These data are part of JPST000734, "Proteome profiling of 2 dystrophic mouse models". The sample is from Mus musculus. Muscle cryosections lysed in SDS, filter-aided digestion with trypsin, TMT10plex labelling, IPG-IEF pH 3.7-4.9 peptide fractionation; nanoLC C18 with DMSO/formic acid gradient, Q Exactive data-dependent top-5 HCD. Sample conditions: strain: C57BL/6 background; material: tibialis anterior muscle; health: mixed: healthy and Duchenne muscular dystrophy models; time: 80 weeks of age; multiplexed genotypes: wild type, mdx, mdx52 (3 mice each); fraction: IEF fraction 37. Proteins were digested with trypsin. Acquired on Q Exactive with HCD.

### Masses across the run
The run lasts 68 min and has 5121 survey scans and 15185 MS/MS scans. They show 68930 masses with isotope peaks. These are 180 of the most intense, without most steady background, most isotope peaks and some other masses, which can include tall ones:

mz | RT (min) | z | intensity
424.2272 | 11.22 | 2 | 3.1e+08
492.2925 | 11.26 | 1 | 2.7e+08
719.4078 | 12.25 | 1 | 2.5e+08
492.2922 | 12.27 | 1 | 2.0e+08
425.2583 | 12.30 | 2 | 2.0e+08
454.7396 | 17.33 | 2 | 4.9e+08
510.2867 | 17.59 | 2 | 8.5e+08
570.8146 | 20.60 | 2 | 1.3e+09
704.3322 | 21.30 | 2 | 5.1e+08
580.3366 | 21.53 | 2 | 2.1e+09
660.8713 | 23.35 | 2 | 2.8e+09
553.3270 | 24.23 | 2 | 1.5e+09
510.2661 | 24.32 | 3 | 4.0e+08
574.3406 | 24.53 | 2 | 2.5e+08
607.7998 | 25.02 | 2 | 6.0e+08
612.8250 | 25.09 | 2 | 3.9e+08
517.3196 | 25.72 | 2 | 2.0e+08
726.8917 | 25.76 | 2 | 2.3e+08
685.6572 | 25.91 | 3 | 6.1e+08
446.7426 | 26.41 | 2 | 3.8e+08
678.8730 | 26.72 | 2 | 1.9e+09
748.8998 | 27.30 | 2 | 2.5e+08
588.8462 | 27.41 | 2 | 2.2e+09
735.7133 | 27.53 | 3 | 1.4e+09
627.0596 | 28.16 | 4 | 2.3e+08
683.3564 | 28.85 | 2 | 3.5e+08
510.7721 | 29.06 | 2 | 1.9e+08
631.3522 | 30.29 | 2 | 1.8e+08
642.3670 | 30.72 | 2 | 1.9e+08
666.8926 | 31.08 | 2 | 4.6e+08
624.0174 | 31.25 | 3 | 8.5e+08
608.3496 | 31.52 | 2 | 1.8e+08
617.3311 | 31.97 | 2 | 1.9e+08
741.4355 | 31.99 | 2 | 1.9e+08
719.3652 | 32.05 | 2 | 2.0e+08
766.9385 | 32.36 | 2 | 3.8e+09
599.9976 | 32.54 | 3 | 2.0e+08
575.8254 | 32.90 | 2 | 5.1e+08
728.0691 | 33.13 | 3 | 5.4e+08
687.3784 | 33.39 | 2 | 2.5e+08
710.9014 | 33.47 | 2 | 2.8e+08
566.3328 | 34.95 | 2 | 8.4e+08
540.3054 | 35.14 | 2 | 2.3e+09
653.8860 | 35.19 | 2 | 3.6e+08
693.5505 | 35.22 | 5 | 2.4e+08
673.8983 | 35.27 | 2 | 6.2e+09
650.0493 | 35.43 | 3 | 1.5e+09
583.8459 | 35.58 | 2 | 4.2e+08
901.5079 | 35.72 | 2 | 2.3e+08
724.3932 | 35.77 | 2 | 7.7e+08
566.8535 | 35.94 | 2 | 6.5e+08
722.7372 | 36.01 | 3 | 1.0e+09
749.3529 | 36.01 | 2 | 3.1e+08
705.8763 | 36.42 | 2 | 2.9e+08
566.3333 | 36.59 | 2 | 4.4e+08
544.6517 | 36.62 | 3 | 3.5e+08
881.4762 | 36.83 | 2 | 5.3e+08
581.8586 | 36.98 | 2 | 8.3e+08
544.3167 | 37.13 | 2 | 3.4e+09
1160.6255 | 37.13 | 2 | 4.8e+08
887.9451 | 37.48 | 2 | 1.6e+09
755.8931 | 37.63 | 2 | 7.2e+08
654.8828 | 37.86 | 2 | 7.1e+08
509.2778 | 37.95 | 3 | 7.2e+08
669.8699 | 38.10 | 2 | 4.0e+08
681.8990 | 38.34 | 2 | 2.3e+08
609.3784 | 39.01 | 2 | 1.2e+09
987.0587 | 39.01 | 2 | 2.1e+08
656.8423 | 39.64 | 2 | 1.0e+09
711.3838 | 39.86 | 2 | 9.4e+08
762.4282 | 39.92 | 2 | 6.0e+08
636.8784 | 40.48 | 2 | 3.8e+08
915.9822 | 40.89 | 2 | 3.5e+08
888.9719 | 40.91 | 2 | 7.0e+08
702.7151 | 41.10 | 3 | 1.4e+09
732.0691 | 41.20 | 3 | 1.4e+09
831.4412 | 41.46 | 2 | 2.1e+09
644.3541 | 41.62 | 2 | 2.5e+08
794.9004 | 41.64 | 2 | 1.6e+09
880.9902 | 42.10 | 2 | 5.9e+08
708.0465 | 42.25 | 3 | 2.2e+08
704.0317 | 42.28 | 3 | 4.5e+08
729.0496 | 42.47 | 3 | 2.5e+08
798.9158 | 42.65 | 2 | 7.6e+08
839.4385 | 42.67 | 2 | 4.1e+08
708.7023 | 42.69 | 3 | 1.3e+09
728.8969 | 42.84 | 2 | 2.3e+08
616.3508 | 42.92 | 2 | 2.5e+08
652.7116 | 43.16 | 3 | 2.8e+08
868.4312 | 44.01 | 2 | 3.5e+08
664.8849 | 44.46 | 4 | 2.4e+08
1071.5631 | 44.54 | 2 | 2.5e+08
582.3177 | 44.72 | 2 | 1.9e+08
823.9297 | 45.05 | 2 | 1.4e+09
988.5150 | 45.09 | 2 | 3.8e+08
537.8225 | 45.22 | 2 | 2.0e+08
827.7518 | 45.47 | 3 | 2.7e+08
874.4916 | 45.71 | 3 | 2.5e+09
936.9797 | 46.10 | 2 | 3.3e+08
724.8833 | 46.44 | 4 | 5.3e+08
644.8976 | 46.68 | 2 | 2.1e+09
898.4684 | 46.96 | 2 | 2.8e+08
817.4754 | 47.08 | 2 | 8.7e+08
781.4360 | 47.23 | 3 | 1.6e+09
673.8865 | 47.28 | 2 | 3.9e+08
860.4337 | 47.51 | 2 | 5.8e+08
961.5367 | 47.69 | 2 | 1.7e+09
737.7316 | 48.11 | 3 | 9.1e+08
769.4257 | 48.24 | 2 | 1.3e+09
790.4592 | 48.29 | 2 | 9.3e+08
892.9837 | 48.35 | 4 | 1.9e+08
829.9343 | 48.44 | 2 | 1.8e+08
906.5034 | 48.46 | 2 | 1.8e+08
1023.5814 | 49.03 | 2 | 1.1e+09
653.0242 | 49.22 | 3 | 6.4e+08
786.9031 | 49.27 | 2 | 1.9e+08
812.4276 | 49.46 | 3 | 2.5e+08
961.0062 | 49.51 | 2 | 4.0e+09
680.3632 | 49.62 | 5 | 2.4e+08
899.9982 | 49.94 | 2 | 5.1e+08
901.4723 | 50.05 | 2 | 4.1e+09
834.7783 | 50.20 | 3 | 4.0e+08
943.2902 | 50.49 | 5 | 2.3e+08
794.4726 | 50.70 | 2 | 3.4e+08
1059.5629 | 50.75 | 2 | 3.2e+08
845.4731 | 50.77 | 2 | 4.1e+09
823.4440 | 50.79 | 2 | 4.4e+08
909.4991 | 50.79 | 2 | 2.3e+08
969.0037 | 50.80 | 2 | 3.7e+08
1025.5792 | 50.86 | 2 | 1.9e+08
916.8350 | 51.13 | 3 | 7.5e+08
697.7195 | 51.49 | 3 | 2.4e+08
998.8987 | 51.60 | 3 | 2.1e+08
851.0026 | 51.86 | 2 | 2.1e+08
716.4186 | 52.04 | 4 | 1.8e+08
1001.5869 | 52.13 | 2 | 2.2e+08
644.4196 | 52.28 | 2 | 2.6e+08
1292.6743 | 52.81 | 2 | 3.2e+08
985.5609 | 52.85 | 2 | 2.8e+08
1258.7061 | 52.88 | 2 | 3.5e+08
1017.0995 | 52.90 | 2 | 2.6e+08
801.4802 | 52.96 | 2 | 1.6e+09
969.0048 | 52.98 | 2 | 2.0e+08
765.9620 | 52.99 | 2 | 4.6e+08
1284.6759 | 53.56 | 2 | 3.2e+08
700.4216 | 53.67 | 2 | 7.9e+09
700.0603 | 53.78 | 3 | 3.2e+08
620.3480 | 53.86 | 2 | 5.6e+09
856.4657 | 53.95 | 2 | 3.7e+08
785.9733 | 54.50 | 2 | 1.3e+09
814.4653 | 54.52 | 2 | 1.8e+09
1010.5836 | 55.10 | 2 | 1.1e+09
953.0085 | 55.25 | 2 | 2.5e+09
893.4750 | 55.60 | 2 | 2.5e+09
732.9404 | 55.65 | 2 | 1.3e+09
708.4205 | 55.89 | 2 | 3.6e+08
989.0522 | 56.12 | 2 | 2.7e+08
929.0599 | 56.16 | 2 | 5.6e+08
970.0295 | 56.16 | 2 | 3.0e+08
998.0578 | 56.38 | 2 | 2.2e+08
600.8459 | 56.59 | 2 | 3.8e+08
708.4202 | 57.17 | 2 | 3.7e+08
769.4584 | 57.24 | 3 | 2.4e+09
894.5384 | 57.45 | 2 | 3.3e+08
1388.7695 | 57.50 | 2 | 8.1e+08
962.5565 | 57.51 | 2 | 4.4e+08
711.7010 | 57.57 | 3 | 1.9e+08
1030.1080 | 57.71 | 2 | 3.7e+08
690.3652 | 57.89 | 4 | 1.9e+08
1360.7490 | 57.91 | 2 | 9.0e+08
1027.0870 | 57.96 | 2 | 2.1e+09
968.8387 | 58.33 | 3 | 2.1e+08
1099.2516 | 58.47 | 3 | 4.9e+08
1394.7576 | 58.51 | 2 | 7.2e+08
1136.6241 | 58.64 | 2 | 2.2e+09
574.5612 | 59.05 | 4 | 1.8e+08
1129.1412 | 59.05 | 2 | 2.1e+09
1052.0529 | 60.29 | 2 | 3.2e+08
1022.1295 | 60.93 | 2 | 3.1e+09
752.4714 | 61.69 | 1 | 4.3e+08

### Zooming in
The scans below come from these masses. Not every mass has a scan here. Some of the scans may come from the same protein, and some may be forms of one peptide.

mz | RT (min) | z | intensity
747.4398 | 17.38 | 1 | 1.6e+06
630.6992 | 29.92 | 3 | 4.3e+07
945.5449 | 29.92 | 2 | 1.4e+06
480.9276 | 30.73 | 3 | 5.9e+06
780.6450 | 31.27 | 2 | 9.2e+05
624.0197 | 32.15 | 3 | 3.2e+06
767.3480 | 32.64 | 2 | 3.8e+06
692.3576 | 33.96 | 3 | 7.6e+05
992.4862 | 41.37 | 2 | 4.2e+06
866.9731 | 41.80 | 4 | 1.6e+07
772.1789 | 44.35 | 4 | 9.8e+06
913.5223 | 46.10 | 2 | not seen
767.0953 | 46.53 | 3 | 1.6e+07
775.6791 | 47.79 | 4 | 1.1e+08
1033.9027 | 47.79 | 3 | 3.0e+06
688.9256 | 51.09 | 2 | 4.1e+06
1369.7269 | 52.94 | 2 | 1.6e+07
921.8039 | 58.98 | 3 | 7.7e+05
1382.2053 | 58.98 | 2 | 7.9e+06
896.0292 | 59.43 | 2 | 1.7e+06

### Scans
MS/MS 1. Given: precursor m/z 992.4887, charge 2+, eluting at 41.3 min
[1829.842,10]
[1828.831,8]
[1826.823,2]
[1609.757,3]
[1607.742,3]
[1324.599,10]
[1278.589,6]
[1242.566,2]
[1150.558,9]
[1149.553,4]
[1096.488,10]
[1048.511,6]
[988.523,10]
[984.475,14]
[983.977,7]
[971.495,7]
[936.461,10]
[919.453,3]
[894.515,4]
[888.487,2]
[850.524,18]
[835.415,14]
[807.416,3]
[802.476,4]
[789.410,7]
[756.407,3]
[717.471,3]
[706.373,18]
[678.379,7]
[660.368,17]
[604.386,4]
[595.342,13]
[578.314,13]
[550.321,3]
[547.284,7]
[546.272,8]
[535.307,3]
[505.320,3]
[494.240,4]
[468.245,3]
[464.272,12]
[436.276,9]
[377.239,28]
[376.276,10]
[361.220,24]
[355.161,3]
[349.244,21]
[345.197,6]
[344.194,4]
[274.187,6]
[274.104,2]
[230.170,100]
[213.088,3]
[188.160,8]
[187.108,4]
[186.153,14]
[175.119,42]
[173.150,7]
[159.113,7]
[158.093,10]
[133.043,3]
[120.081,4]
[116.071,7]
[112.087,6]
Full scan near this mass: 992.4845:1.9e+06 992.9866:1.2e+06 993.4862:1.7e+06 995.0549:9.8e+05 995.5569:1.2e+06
Best match: [TMT6plex]-FSNQETC[Carbamidomethyl]VEIGESVR
Estimated probability: 99%
Other possibilities: none found
Source protein: Ribose-phosphate pyrophosphokinase 1 (Prps1, Q9D7G0)
Ions assigned: immonium R-NH3 at 112.087, immonium F at 120.081, immonium C(cam) at 133.043, y1-NH3 at 158.093, int. SV-CO at 159.113, y1 at 175.119, int. SV at 187.108, cleaved tag at 230.170, int. GES at 274.104, y2 at 274.187, y3-NH3 at 344.194, a1 at 349.244, y3 at 361.220, b1 at 377.239, a2 at 436.276, b2 at 464.272, y5 at 547.284, a3 at 550.321, b3 at 578.314, y6 at 660.368, a4 at 678.379, b4 at 706.373, y7 at 789.410, a5 at 807.416, b5 at 835.415, y8 at 888.487, b6 at 936.461, precursor-NH3²⁺ at 983.977, precursor-NH3²⁺ M+1 at 984.475, y9 at 1048.511, b7 at 1096.488, y10 at 1149.553, y11 at 1278.589, b9 at 1324.599, y14 at 1607.742

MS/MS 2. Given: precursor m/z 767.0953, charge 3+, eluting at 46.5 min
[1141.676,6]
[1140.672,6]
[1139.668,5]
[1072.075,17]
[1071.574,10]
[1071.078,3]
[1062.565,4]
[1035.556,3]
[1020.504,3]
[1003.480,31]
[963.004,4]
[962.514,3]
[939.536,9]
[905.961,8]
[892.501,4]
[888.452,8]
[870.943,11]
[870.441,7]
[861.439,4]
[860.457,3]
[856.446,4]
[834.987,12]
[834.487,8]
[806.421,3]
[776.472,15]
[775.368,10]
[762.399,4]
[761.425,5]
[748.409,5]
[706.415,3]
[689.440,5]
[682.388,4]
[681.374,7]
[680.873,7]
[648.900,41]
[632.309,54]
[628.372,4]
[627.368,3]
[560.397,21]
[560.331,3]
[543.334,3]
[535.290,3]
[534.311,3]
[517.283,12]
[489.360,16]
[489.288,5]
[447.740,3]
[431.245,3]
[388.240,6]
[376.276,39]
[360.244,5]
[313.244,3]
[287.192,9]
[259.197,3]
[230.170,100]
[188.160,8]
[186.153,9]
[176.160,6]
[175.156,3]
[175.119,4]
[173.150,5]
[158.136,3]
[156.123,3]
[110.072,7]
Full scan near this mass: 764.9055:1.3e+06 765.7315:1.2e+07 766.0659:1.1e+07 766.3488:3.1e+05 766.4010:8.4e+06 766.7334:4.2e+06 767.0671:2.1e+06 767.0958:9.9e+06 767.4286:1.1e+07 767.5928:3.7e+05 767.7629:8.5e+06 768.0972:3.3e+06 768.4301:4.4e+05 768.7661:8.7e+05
Best match: [TMT6plex]-GTEDE[Methyl]LDK[TMT6plex]YSEALK[TMT6plex]
Estimated probability: 90%
Other possibilities: none found
Source protein: Tropomyosin alpha-1 chain (Tpm1, P58771) (or a close relative)
Ions assigned: cleaved tag at 230.170, a1 at 259.197, b1 at 287.192, a2 at 360.244, y1 at 376.276, b2 at 388.240, a3 at 489.288, y2 at 489.360, b3 at 517.283, y3 at 560.397, b4 at 632.309, y7²⁺ at 648.900, b8²⁺ at 680.873, b8²⁺ M+1 at 681.374, y4 at 689.440, y8²⁺ at 706.415, precursor-NH3³⁺ at 761.425, b9²⁺ at 762.399, b5 at 775.368, y5 at 776.472, y10²⁺ at 834.487, y10²⁺ M+1 at 834.987, a6 at 860.457, b11-H2O²⁺ at 861.439, b11²⁺ at 870.441, b11²⁺ M+1 at 870.943, b6 at 888.452, b12²⁺ at 905.961, y6 at 939.536, b7 at 1003.480

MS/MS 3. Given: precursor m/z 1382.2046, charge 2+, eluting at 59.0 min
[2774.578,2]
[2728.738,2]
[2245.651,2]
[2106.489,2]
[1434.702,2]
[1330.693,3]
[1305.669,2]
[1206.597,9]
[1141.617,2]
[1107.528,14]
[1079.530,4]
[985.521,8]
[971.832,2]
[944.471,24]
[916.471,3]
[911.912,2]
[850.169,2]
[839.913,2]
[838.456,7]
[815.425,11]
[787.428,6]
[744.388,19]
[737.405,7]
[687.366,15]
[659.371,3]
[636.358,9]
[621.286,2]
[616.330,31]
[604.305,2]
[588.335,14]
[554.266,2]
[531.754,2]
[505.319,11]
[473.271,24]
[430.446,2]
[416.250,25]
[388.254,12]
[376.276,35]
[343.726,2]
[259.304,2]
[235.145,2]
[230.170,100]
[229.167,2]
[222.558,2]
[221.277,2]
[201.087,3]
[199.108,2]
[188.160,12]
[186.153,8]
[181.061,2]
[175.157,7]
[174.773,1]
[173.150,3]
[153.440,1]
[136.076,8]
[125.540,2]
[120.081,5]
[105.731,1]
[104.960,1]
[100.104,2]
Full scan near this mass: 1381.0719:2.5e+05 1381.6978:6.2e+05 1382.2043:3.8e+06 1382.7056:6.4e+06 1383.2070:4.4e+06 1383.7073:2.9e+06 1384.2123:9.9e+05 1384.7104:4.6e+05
Best match: [TMT6plex]-WGE[Methyl]AGAEYVVESTGVFTTMEK[TMT6plex]
Estimated probability: 90%
Other possibilities: none found
Source protein: Glyceraldehyde-3-phosphate dehydrogenase (Gapdh, P16858)
Ions assigned: immonium F at 120.081, immonium Y at 136.076, int. GE[Methyl] at 201.087, cleaved tag at 230.170, y1 at 376.276, a1 at 388.254, b1 at 416.250, b2 at 473.271, y2 at 505.319, a3 at 588.335, b3 at 616.330, y3 at 636.358, a4 at 659.371, b4 at 687.366, y4 at 737.405, b5 at 744.388, a6 at 787.428, b6 at 815.425, y5 at 838.456, a7 at 916.471, b7 at 944.471, y6 at 985.521, a8 at 1079.530, b8 at 1107.528, y8 at 1141.617, b9 at 1206.597, b10 at 1305.669, b11 at 1434.702

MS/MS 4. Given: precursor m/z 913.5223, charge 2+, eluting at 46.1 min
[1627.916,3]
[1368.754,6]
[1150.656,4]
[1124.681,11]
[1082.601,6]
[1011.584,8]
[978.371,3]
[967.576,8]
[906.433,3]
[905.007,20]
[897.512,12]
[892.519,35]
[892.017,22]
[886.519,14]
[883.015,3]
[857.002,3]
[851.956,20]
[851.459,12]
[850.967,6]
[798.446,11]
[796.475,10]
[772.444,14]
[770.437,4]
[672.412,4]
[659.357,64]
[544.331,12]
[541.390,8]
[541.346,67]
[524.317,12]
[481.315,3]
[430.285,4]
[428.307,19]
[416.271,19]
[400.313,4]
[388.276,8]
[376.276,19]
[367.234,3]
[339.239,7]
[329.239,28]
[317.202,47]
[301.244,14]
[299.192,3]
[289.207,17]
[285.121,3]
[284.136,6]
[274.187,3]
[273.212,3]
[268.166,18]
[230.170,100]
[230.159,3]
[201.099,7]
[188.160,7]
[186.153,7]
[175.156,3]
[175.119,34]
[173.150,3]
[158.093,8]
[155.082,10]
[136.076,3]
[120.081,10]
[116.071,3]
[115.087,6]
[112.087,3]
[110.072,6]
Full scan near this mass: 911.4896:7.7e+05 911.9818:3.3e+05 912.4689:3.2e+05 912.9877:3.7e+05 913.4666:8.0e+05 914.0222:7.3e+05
Best match: [TMT6plex]-SVQDLRVAGEPGLVR via the M+1 peak
Estimated probability: 90%
Other possibilities: none found
Source protein: Striated muscle-specific serine/threonine-protein kinase (Speg, Q62407)
Ions assigned: immonium R-NH3 at 112.087, y1-NH3 at 158.093, y1 at 175.119, cleaved tag at 230.170, int. PGL at 268.166, y2 at 274.187, a1 at 289.207, b1 at 317.202, int. PGLV at 367.234, a2 at 388.276, b2 at 416.271, y5-NH3 at 524.317, y5 at 541.346, b3 at 544.331, b4 at 659.357, b5 at 772.444, y8 at 798.446, y9 at 897.512

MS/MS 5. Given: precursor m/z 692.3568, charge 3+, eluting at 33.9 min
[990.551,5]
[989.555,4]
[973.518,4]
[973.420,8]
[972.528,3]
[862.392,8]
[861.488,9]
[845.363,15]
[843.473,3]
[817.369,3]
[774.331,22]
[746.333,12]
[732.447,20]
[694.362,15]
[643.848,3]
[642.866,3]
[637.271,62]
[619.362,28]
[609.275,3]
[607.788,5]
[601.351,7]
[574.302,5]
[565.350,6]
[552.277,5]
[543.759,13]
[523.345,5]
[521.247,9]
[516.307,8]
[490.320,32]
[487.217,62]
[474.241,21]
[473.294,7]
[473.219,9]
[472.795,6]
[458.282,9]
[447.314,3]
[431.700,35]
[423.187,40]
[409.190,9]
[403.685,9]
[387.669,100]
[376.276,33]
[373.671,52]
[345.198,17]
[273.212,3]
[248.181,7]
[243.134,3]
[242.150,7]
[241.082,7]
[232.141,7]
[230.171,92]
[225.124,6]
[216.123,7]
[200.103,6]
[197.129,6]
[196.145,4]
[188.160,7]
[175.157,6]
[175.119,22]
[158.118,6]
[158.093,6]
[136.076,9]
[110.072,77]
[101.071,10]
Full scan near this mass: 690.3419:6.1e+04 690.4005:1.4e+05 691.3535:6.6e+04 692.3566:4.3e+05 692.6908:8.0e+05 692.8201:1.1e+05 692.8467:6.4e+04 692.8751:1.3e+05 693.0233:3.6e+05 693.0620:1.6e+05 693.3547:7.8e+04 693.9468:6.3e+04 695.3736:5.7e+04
Best match: [TMT6plex]-DEM[Dioxidation]HAQLQELENK[TMT6plex]
Estimated probability: 90%
Other possibilities: none found
Source protein: SUN domain-containing protein 2 (Sun2, Q8BJS4)
Ions assigned: immonium Q at 101.071, immonium H at 110.072, int. AQ at 200.103, int. EL-H2O at 225.124, cleaved tag at 230.171, int. QL at 242.150, int. EL at 243.134, b1 at 345.198, y1 at 376.276, b4²⁺ at 387.669, b5²⁺ at 423.187, y2-NH3 at 473.294, b2 at 474.241, b6²⁺ at 487.217, y2 at 490.320, b7²⁺ at 543.759, y3-H2O at 601.351, b8²⁺ at 607.788, a3 at 609.275, y3 at 619.362, b3 at 637.271, y4 at 732.447, a4 at 746.333, b4 at 774.331, a5 at 817.369, y5-H2O at 843.473, b5 at 845.363, y5 at 861.488, y6-NH3 at 972.528, b6 at 973.420, y6 at 989.555

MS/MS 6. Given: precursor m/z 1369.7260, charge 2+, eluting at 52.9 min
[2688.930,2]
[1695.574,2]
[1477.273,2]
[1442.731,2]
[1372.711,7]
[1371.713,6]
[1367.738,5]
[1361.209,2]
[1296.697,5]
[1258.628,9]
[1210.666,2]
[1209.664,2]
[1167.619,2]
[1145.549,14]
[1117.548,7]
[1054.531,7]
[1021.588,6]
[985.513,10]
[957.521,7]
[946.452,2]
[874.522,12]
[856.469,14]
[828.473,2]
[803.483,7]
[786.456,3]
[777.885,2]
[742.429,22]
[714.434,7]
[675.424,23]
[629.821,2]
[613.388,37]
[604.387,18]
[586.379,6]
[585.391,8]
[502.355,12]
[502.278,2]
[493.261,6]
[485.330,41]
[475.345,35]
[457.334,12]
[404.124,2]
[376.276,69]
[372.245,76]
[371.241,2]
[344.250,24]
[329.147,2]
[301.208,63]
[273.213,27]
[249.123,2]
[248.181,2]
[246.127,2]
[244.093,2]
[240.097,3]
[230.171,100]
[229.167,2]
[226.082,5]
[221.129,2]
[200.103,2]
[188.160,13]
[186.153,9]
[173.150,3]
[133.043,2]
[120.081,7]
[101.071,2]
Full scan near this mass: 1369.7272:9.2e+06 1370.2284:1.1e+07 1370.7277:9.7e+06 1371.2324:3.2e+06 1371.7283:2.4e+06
Best match: [TMT6plex]-AALQENEC[Carbamidomethyl]LLASSTFAQAEVK[TMT6plex]
Estimated probability: 99%
Other possibilities: none found
Source protein: Leucine-rich PPR motif-containing protein, mitochondrial (Lrpprc, Q6PB66)
Ions assigned: immonium Q at 101.071, immonium F at 120.081, immonium C(cam) at 133.043, int. AQ at 200.103, int. TF-CO at 221.129, int. EN-H2O at 226.082, cleaved tag at 230.171, int. EN at 244.093, int. TF at 249.123, a1 at 273.213, b1 at 301.208, int. QAE at 329.147, a2 at 344.250, b2 at 372.245, y1 at 376.276, int. NEC[Carbamidomethyl] at 404.124, a3 at 457.334, y2 at 475.345, b3 at 485.330, a4 at 585.391, y3-H2O at 586.379, y3 at 604.387, b4 at 613.388, y4 at 675.424, a5 at 714.434, b5 at 742.429, y5-NH3 at 786.456, y5 at 803.483, a6 at 828.473, b6 at 856.469, y6 at 874.522, a7 at 957.521, b7 at 985.513, y7 at 1021.588, y17-H2O²⁺ at 1054.531, a8 at 1117.548, b8 at 1145.549, y9 at 1209.664, y9 M+1 at 1210.666, b9 at 1258.628, y10 at 1296.697, precursor-NH3²⁺ at 1361.209, y11 at 1367.738, b10 at 1371.713, b10 M+1 at 1372.711

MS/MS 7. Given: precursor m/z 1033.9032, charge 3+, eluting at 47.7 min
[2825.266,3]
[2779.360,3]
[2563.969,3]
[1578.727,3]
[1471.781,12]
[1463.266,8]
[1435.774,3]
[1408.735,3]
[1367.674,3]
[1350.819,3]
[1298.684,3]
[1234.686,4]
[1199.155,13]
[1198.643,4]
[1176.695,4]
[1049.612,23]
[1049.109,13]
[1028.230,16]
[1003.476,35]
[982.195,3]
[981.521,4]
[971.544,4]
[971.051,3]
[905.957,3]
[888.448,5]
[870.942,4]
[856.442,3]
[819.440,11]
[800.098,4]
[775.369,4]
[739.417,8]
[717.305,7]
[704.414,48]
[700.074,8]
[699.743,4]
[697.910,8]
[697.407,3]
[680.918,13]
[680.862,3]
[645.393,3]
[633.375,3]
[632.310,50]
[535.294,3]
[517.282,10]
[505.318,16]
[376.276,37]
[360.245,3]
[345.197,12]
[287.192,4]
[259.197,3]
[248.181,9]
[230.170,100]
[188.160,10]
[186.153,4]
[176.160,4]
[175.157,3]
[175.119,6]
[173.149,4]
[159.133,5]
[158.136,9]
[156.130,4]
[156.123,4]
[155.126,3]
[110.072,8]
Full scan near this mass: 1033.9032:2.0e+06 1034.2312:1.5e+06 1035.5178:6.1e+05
Compared with scan 2, this peptide measures about 800.42 Da heavier. Recurring here: scan 2's b3, b4, b5, b6, b7, b8²⁺, b12²⁺ and y1. Shifted by that mass, divided by the ion's charge: that scan's y7²⁺ to 1049.109 (y12²⁺ here), y10²⁺ to 1234.686 (y15²⁺ here).
Best match: [TMT6plex]-GTEDE[Methyl]LDK[TMT6plex]YSEALK[TMT6plex]DAQEK[TMT6plex]
Estimated probability: 90%
Other possibilities: none found
Source protein: Tropomyosin alpha-1 chain (Tpm1, P58771) (or a close relative)
Ions assigned: cleaved tag at 230.170, a1 at 259.197, b1 at 287.192, a2 at 360.245, y1 at 376.276, y2 at 505.318, b3 at 517.282, b4 at 632.310, y3 at 633.375, y7²⁺ at 645.393, b8²⁺ at 680.862, y8²⁺ at 680.918, y4 at 704.414, b5 at 775.369, y5 at 819.440, b6 at 888.448, b12²⁺ at 905.957, b7 at 1003.476, precursor-NH3³⁺ at 1028.230, y12²⁺ at 1049.109, y12²⁺ M+1 at 1049.612, y6 at 1176.695, b15²⁺ at 1198.643, y15²⁺ at 1234.686

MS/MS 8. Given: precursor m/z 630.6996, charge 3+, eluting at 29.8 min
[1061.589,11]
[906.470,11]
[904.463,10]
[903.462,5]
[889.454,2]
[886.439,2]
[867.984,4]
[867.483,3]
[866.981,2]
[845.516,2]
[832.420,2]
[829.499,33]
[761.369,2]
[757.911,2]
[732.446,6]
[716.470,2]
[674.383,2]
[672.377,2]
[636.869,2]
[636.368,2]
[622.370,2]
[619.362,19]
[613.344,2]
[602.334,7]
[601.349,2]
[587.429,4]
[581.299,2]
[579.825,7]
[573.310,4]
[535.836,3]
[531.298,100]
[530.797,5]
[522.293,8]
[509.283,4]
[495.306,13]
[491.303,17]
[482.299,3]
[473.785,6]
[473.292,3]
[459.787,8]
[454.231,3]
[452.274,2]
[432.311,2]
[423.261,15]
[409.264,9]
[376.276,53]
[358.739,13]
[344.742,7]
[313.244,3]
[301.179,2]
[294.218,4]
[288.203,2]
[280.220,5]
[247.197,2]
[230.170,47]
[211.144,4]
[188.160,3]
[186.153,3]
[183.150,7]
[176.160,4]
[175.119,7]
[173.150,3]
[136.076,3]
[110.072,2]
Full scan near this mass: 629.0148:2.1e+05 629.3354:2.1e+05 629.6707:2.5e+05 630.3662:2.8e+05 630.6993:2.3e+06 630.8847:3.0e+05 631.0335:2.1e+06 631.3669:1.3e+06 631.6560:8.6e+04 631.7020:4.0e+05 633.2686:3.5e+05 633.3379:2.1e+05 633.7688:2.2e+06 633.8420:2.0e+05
Best match: [TMT6plex]-K[TMT6plex]EETDPLQDK[TMT6plex]
Estimated probability: 99%
Other possibilities: none found
Source protein: Protein FAM210A (Fam210a, Q8BGY7)
Ions assigned: int. PL-CO at 183.150, int. PL at 211.144, cleaved tag at 230.170, b1²⁺ at 294.218, y3-H2O²⁺ at 301.179, b2²⁺ at 358.739, y1 at 376.276, b3²⁺ at 423.261, int. DPLQ at 454.231, y2-H2O at 473.292, b4²⁺ at 473.785, y2 at 491.303, b5-H2O²⁺ at 522.293, b5²⁺ at 531.298, b6²⁺ at 579.825, b1 at 587.429, y3-H2O at 601.349, y3-NH3 at 602.334, y3 at 619.362, b7²⁺ at 636.368, b7²⁺ M+1 at 636.869, b2 at 716.470, y4 at 732.446, b9²⁺ at 757.911, y5 at 829.499, b3 at 845.516, b5 at 1061.589

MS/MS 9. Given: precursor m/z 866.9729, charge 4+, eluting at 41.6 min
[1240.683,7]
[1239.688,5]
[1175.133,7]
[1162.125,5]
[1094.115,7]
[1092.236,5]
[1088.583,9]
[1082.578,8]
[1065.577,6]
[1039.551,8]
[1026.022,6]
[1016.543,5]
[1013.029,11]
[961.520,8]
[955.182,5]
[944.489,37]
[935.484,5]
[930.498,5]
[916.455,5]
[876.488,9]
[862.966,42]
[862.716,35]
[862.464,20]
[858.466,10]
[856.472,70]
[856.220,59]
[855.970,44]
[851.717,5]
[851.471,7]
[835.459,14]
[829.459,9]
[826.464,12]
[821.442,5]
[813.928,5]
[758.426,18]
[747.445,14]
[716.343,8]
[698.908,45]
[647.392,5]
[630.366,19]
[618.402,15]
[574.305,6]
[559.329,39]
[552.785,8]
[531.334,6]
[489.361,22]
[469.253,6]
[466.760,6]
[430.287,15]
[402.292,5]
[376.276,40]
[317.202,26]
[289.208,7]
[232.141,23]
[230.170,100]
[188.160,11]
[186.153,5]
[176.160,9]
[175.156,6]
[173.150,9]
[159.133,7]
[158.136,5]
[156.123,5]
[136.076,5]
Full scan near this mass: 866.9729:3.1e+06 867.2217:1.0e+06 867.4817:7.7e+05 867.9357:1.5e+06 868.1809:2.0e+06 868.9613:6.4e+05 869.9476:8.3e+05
Best match: [TMT6plex]-SLIASE[Methyl]E[Methyl]EYSTK[TMT6plex]EDK[TMT6plex]YEEEIK[TMT6plex]
Estimated probability: 15%
Other possibilities: [TMT6plex]-SLIASE[Methyl]EE[Methyl]YSTK[TMT6plex]EDK[TMT6plex]YEEEIK[TMT6plex] 15%; [TMT6plex]-SLIASEE[Methyl]E[Methyl]YSTK[TMT6plex]EDK[TMT6plex]YEEEIK[TMT6plex] 15%; [TMT6plex]-SLIASE[Methyl]EEYSTK[TMT6plex]E[Methyl]DK[TMT6plex]YEEEIK[TMT6plex] 10%; other 45%
The fragments leave the site open.
Source protein: a variant or close relative of Tropomyosin alpha-1 chain (Tpm1, P58771), if the peptide is right
Ions assigned (first sequence): immonium Y at 136.076, cleaved tag at 230.170, a1 at 289.208, b1 at 317.202, y1 at 376.276, a2 at 402.292, b2 at 430.287, y2 at 489.361, y3 at 618.402, y7²⁺ at 698.908, y4 at 747.445, precursor-H2O⁴⁺ at 862.464, precursor-NH3⁴⁺ at 862.716, precursor-NH3⁴⁺ M+1 at 862.966, y5 at 876.488, y6 at 1039.551, y13²⁺ at 1175.133

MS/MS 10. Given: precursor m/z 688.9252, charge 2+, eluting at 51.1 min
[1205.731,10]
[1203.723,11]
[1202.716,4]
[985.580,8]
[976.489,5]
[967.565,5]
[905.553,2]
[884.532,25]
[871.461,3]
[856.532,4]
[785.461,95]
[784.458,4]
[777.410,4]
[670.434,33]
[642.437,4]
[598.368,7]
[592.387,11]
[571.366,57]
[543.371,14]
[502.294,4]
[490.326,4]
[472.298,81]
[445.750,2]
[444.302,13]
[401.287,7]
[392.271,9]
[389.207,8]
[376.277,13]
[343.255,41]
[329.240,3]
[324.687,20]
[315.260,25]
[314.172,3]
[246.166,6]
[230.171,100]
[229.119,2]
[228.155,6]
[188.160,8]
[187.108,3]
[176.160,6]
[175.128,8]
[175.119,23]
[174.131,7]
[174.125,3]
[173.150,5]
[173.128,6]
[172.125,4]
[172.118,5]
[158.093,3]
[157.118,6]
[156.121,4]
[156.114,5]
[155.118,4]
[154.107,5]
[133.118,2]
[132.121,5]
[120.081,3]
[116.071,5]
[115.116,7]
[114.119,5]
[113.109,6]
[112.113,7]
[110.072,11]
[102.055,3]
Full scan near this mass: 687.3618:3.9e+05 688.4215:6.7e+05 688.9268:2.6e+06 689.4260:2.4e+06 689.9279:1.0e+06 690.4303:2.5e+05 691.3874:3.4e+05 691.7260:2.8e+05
Best match: no reliable match

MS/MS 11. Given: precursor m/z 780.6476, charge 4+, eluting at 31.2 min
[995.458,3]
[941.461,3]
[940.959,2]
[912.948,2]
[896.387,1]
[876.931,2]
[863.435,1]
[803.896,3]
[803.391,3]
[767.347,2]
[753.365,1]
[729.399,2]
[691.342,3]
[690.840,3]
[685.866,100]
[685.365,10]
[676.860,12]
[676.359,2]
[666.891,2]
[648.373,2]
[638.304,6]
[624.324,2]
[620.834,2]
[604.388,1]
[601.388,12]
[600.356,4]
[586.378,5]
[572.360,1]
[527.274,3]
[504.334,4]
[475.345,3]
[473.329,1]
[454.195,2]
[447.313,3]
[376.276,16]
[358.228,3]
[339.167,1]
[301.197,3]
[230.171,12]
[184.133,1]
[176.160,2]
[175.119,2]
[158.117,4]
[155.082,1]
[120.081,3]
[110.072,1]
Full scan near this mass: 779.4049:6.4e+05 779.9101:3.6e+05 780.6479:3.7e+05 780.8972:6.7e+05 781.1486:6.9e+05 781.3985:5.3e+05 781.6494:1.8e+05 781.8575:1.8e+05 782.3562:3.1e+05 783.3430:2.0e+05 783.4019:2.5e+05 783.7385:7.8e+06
Best match: [TMT6plex]-GAP[Oxidation]GDRGEAGPP[Oxidation]GPAGFAGPP[Oxidation]GADGQPGAK[TMT6plex]
Estimated probability: 30%
Other possibilities: other 70%
Source protein: Collagen alpha-1(I) chain (Col1a1, P11087), if the peptide is right
Ions assigned: immonium F at 120.081, cleaved tag at 230.171, y4²⁺ at 301.197, int. AGPP[Oxidation] at 339.167, b2 at 358.228, y1 at 376.276, y2 at 447.313, int. PP[Oxidation]GAD at 454.195, y3 at 504.334, y4 at 601.388, b13²⁺ at 690.840, y28⁴⁺ at 691.342, b16²⁺ at 803.391, b16²⁺ M+1 at 803.896, b17²⁺ at 876.931, b19²⁺ at 940.959, b19²⁺ M+1 at 941.461

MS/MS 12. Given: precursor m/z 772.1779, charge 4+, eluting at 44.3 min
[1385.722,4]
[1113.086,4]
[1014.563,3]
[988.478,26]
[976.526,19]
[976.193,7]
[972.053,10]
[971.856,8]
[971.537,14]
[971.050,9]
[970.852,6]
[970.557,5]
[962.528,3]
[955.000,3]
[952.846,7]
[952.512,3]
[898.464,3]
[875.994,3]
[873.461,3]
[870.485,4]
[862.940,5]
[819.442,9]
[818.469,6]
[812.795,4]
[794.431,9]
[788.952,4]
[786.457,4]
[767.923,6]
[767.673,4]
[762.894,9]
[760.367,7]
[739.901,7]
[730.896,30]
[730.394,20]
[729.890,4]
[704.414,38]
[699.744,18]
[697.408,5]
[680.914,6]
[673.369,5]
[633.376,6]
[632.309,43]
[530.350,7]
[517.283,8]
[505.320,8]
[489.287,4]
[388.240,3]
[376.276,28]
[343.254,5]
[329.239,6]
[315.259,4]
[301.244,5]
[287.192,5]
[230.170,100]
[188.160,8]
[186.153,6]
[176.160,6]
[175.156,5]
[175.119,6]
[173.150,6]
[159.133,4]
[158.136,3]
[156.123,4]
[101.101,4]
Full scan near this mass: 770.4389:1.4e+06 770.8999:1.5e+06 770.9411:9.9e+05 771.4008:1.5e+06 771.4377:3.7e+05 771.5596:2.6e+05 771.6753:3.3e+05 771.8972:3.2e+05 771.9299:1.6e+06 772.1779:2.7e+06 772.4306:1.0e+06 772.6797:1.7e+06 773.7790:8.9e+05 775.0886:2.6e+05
Relative to scan 7, this peptide measures about 14.01 Da lighter. Shared peaks include scan 7's b3, b4, y1, y2, y3, y4, y5 and y8²⁺.
Best match: [TMT6plex]-GTEDELDK[TMT6plex]YSEALK[TMT6plex]DAQEK[TMT6plex]
Estimated probability: 99%
Other possibilities: none found
Source protein: Tropomyosin alpha-1 chain (Tpm1, P58771) (or a close relative)
Ions assigned: cleaved tag at 230.170, b1 at 287.192, y1 at 376.276, b2 at 388.240, a3 at 489.287, y2 at 505.320, b3 at 517.283, b4 at 632.309, y3 at 633.376, y8²⁺ at 680.914, y12³⁺ at 699.744, y4 at 704.414, precursor-H2O⁴⁺ at 767.673, precursor-NH3⁴⁺ at 767.923, y10²⁺ at 788.952, y5 at 819.442, y11²⁺ at 870.485

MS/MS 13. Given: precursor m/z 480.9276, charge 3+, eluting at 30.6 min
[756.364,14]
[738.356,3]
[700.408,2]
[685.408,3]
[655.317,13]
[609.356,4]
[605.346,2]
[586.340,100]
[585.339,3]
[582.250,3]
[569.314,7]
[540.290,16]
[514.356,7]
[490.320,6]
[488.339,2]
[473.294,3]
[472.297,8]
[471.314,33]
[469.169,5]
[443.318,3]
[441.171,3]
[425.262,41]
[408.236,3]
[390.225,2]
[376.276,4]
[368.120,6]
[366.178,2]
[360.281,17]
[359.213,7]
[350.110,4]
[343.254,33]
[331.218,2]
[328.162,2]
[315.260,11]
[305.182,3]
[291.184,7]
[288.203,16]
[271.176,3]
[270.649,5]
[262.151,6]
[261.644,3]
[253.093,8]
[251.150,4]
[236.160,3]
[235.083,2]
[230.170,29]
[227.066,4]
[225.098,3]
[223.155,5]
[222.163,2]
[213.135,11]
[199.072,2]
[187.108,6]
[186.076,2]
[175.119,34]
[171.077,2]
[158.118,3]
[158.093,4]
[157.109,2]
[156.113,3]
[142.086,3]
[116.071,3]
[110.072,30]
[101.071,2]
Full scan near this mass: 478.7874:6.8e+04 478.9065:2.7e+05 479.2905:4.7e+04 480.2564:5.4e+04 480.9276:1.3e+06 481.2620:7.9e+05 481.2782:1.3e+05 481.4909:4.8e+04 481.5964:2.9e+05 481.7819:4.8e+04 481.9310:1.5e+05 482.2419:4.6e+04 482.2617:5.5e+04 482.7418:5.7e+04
Best match: [TMT6plex]-LQDVTDDHIR
Estimated probability: 99%
Other possibilities: none found
Source protein: Flavin reductase (NADPH) (Blvrb, Q923D2)
Ions assigned: immonium Q at 101.071, immonium H at 110.072, y1-H2O at 157.109, y1-NH3 at 158.093, y1 at 175.119, y3²⁺ at 213.135, int. HI-CO at 223.155, int. DH-CO at 225.098, cleaved tag at 230.170, int. HI at 251.150, int. DH at 253.093, y4-H2O²⁺ at 261.644, y4²⁺ at 270.649, y2-NH3 at 271.176, y2 at 288.203, a1 at 315.260, y5²⁺ at 328.162, b1 at 343.254, int. DHI at 366.178, int. DDH at 368.120, y3-NH3 at 408.236, y3 at 425.262, a2 at 443.318, int. TDDH at 469.169, b2 at 471.314, y4 at 540.290, b3-NH3 at 569.314, b3 at 586.340, y5 at 655.317, b4 at 685.408, y6-H2O at 738.356, y6 at 756.364

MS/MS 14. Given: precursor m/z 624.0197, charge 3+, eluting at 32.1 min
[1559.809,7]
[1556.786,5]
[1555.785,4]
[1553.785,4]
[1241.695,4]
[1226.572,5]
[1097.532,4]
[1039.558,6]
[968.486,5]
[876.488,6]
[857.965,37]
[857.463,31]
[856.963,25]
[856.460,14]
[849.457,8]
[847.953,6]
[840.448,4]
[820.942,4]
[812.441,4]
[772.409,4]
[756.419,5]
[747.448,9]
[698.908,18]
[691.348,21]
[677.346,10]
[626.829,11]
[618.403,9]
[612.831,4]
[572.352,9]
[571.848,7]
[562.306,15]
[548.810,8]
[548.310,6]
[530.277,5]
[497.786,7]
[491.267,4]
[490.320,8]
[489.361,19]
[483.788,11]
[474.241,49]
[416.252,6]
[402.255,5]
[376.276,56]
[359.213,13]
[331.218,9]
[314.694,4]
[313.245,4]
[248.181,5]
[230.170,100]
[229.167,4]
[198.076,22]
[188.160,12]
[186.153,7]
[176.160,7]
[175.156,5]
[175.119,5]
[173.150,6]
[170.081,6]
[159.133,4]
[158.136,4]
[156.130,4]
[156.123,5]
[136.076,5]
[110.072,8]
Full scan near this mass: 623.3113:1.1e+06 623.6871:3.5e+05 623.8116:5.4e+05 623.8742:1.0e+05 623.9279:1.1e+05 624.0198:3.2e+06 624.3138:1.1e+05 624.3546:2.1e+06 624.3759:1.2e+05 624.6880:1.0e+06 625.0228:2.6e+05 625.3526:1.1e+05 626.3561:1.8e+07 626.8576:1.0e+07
Best match: [TMT6plex]-EDK[TMT6plex]YEEEIK[TMT6plex]
Estimated probability: 99%
Other possibilities: none found
Source protein: Tropomyosin alpha-1 chain (Tpm1, P58771) (or a close relative)
Ions assigned: immonium Y at 136.076, cleaved tag at 230.170, a1 at 331.218, b1 at 359.213, y1 at 376.276, b3²⁺ at 416.252, b2 at 474.241, y2 at 489.361, b4²⁺ at 497.786, b5²⁺ at 562.306, y3 at 618.403, b6²⁺ at 626.829, b7²⁺ at 691.348, y7²⁺ at 698.908, y4 at 747.448, y8²⁺ at 756.419, y5 at 876.488, y6 at 1039.558

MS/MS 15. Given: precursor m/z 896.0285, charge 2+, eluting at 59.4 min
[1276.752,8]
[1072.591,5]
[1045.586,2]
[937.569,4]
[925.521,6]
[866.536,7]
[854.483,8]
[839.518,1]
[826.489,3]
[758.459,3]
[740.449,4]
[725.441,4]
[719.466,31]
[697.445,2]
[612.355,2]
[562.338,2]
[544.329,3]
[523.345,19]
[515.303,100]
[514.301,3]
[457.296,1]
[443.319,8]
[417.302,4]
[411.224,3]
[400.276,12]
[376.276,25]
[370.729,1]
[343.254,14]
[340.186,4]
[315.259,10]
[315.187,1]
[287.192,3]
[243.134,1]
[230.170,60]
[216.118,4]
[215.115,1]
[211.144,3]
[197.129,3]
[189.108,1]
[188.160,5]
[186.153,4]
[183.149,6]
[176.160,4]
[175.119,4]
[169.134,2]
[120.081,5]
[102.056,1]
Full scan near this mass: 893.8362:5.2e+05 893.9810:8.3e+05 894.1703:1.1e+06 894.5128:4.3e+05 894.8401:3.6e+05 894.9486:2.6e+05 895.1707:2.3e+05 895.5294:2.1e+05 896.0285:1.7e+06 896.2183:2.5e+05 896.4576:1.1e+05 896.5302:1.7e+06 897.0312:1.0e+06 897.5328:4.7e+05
Best match: [TMT6plex]-LGDPLEAFPVFK[TMT6plex]
Estimated probability: 99%
Other possibilities: none found
Source protein: N-alpha-acetyltransferase 40 (Naa40, Q8VE10)
Ions assigned: immonium E at 102.056, immonium F at 120.081, int. PV-CO at 169.134, int. PL-CO at 183.149, int. PV at 197.129, int. PL at 211.144, cleaved tag at 230.170, int. LE at 243.134, a1 at 315.259, int. PLE at 340.186, b1 at 343.254, y1 at 376.276, b2 at 400.276, int. PLEA at 411.224, b3 at 515.303, y2 at 523.345, b4 at 612.355, a5 at 697.445, y4 at 719.466, b5 at 725.441, a6 at 826.489, b6 at 854.483, y5 at 866.536, b7 at 925.521, y6 at 937.569, b8 at 1072.591, y9 at 1276.752

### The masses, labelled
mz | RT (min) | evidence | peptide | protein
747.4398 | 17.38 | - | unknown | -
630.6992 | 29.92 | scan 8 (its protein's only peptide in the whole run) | [TMT6plex]-K[TMT6plex]EETDPLQDK[TMT6plex] | Fam210a (rests on one peptide)
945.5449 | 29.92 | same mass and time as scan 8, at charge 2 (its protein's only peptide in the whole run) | [TMT6plex]-K[TMT6plex]EETDPLQDK[TMT6plex] | Fam210a (rests on one peptide)
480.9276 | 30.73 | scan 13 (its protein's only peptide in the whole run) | [TMT6plex]-LQDVTDDHIR | Blvrb (rests on one peptide)
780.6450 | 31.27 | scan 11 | [TMT6plex]-GAP[Oxidation]GDRGEAGPP[Oxidation]GPAGFAGPP[Oxidation]GADGQPGAK[TMT6plex] (only a guess) | Col1a1, if the peptide is right
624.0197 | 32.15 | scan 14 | [TMT6plex]-EDK[TMT6plex]YEEEIK[TMT6plex] | Tpm1 (or a close relative)
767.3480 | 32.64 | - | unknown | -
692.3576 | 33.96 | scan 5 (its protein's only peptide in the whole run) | [TMT6plex]-DEM[Dioxidation]HAQLQELENK[TMT6plex] | Sun2 (rests on one peptide)
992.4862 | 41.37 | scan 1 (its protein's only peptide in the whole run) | [TMT6plex]-FSNQETC[Carbamidomethyl]VEIGESVR | Prps1 (rests on one peptide)
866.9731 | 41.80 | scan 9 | [TMT6plex]-SLIASE[Methyl]E[Methyl]EYSTK[TMT6plex]EDK[TMT6plex]YEEEIK[TMT6plex] (only a guess) | a variant or close relative of Tpm1, if the peptide is right
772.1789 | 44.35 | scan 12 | [TMT6plex]-GTEDELDK[TMT6plex]YSEALK[TMT6plex]DAQEK[TMT6plex] | Tpm1 (or a close relative)
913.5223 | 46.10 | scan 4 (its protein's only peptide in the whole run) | [TMT6plex]-SVQDLRVAGEPGLVR via the M+1 peak | Speg (rests on one peptide)
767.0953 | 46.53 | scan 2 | [TMT6plex]-GTEDE[Methyl]LDK[TMT6plex]YSEALK[TMT6plex] | Tpm1 (or a close relative)
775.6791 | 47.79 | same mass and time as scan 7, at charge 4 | [TMT6plex]-GTEDE[Methyl]LDK[TMT6plex]YSEALK[TMT6plex]DAQEK[TMT6plex] | Tpm1 (or a close relative)
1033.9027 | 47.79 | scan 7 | [TMT6plex]-GTEDE[Methyl]LDK[TMT6plex]YSEALK[TMT6plex]DAQEK[TMT6plex] | Tpm1 (or a close relative)
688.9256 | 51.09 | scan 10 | unknown | -
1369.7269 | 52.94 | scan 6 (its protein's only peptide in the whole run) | [TMT6plex]-AALQENEC[Carbamidomethyl]LLASSTFAQAEVK[TMT6plex] | Lrpprc (rests on one peptide)
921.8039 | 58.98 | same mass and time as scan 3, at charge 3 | [TMT6plex]-WGE[Methyl]AGAEYVVESTGVFTTMEK[TMT6plex] | Gapdh
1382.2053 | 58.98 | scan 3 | [TMT6plex]-WGE[Methyl]AGAEYVVESTGVFTTMEK[TMT6plex] | Gapdh
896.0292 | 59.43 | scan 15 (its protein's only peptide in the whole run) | [TMT6plex]-LGDPLEAFPVFK[TMT6plex] | Naa40 (rests on one peptide)

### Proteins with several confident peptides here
- Scans 2, 7, 12 and 14: 3 peptides of Tropomyosin alpha-1 chain (Tpm1, P58771). These scans cover residues 52-70 and 218-226 of its 284 residues. Each could also come from a close relative. Scan 9 may belong here too.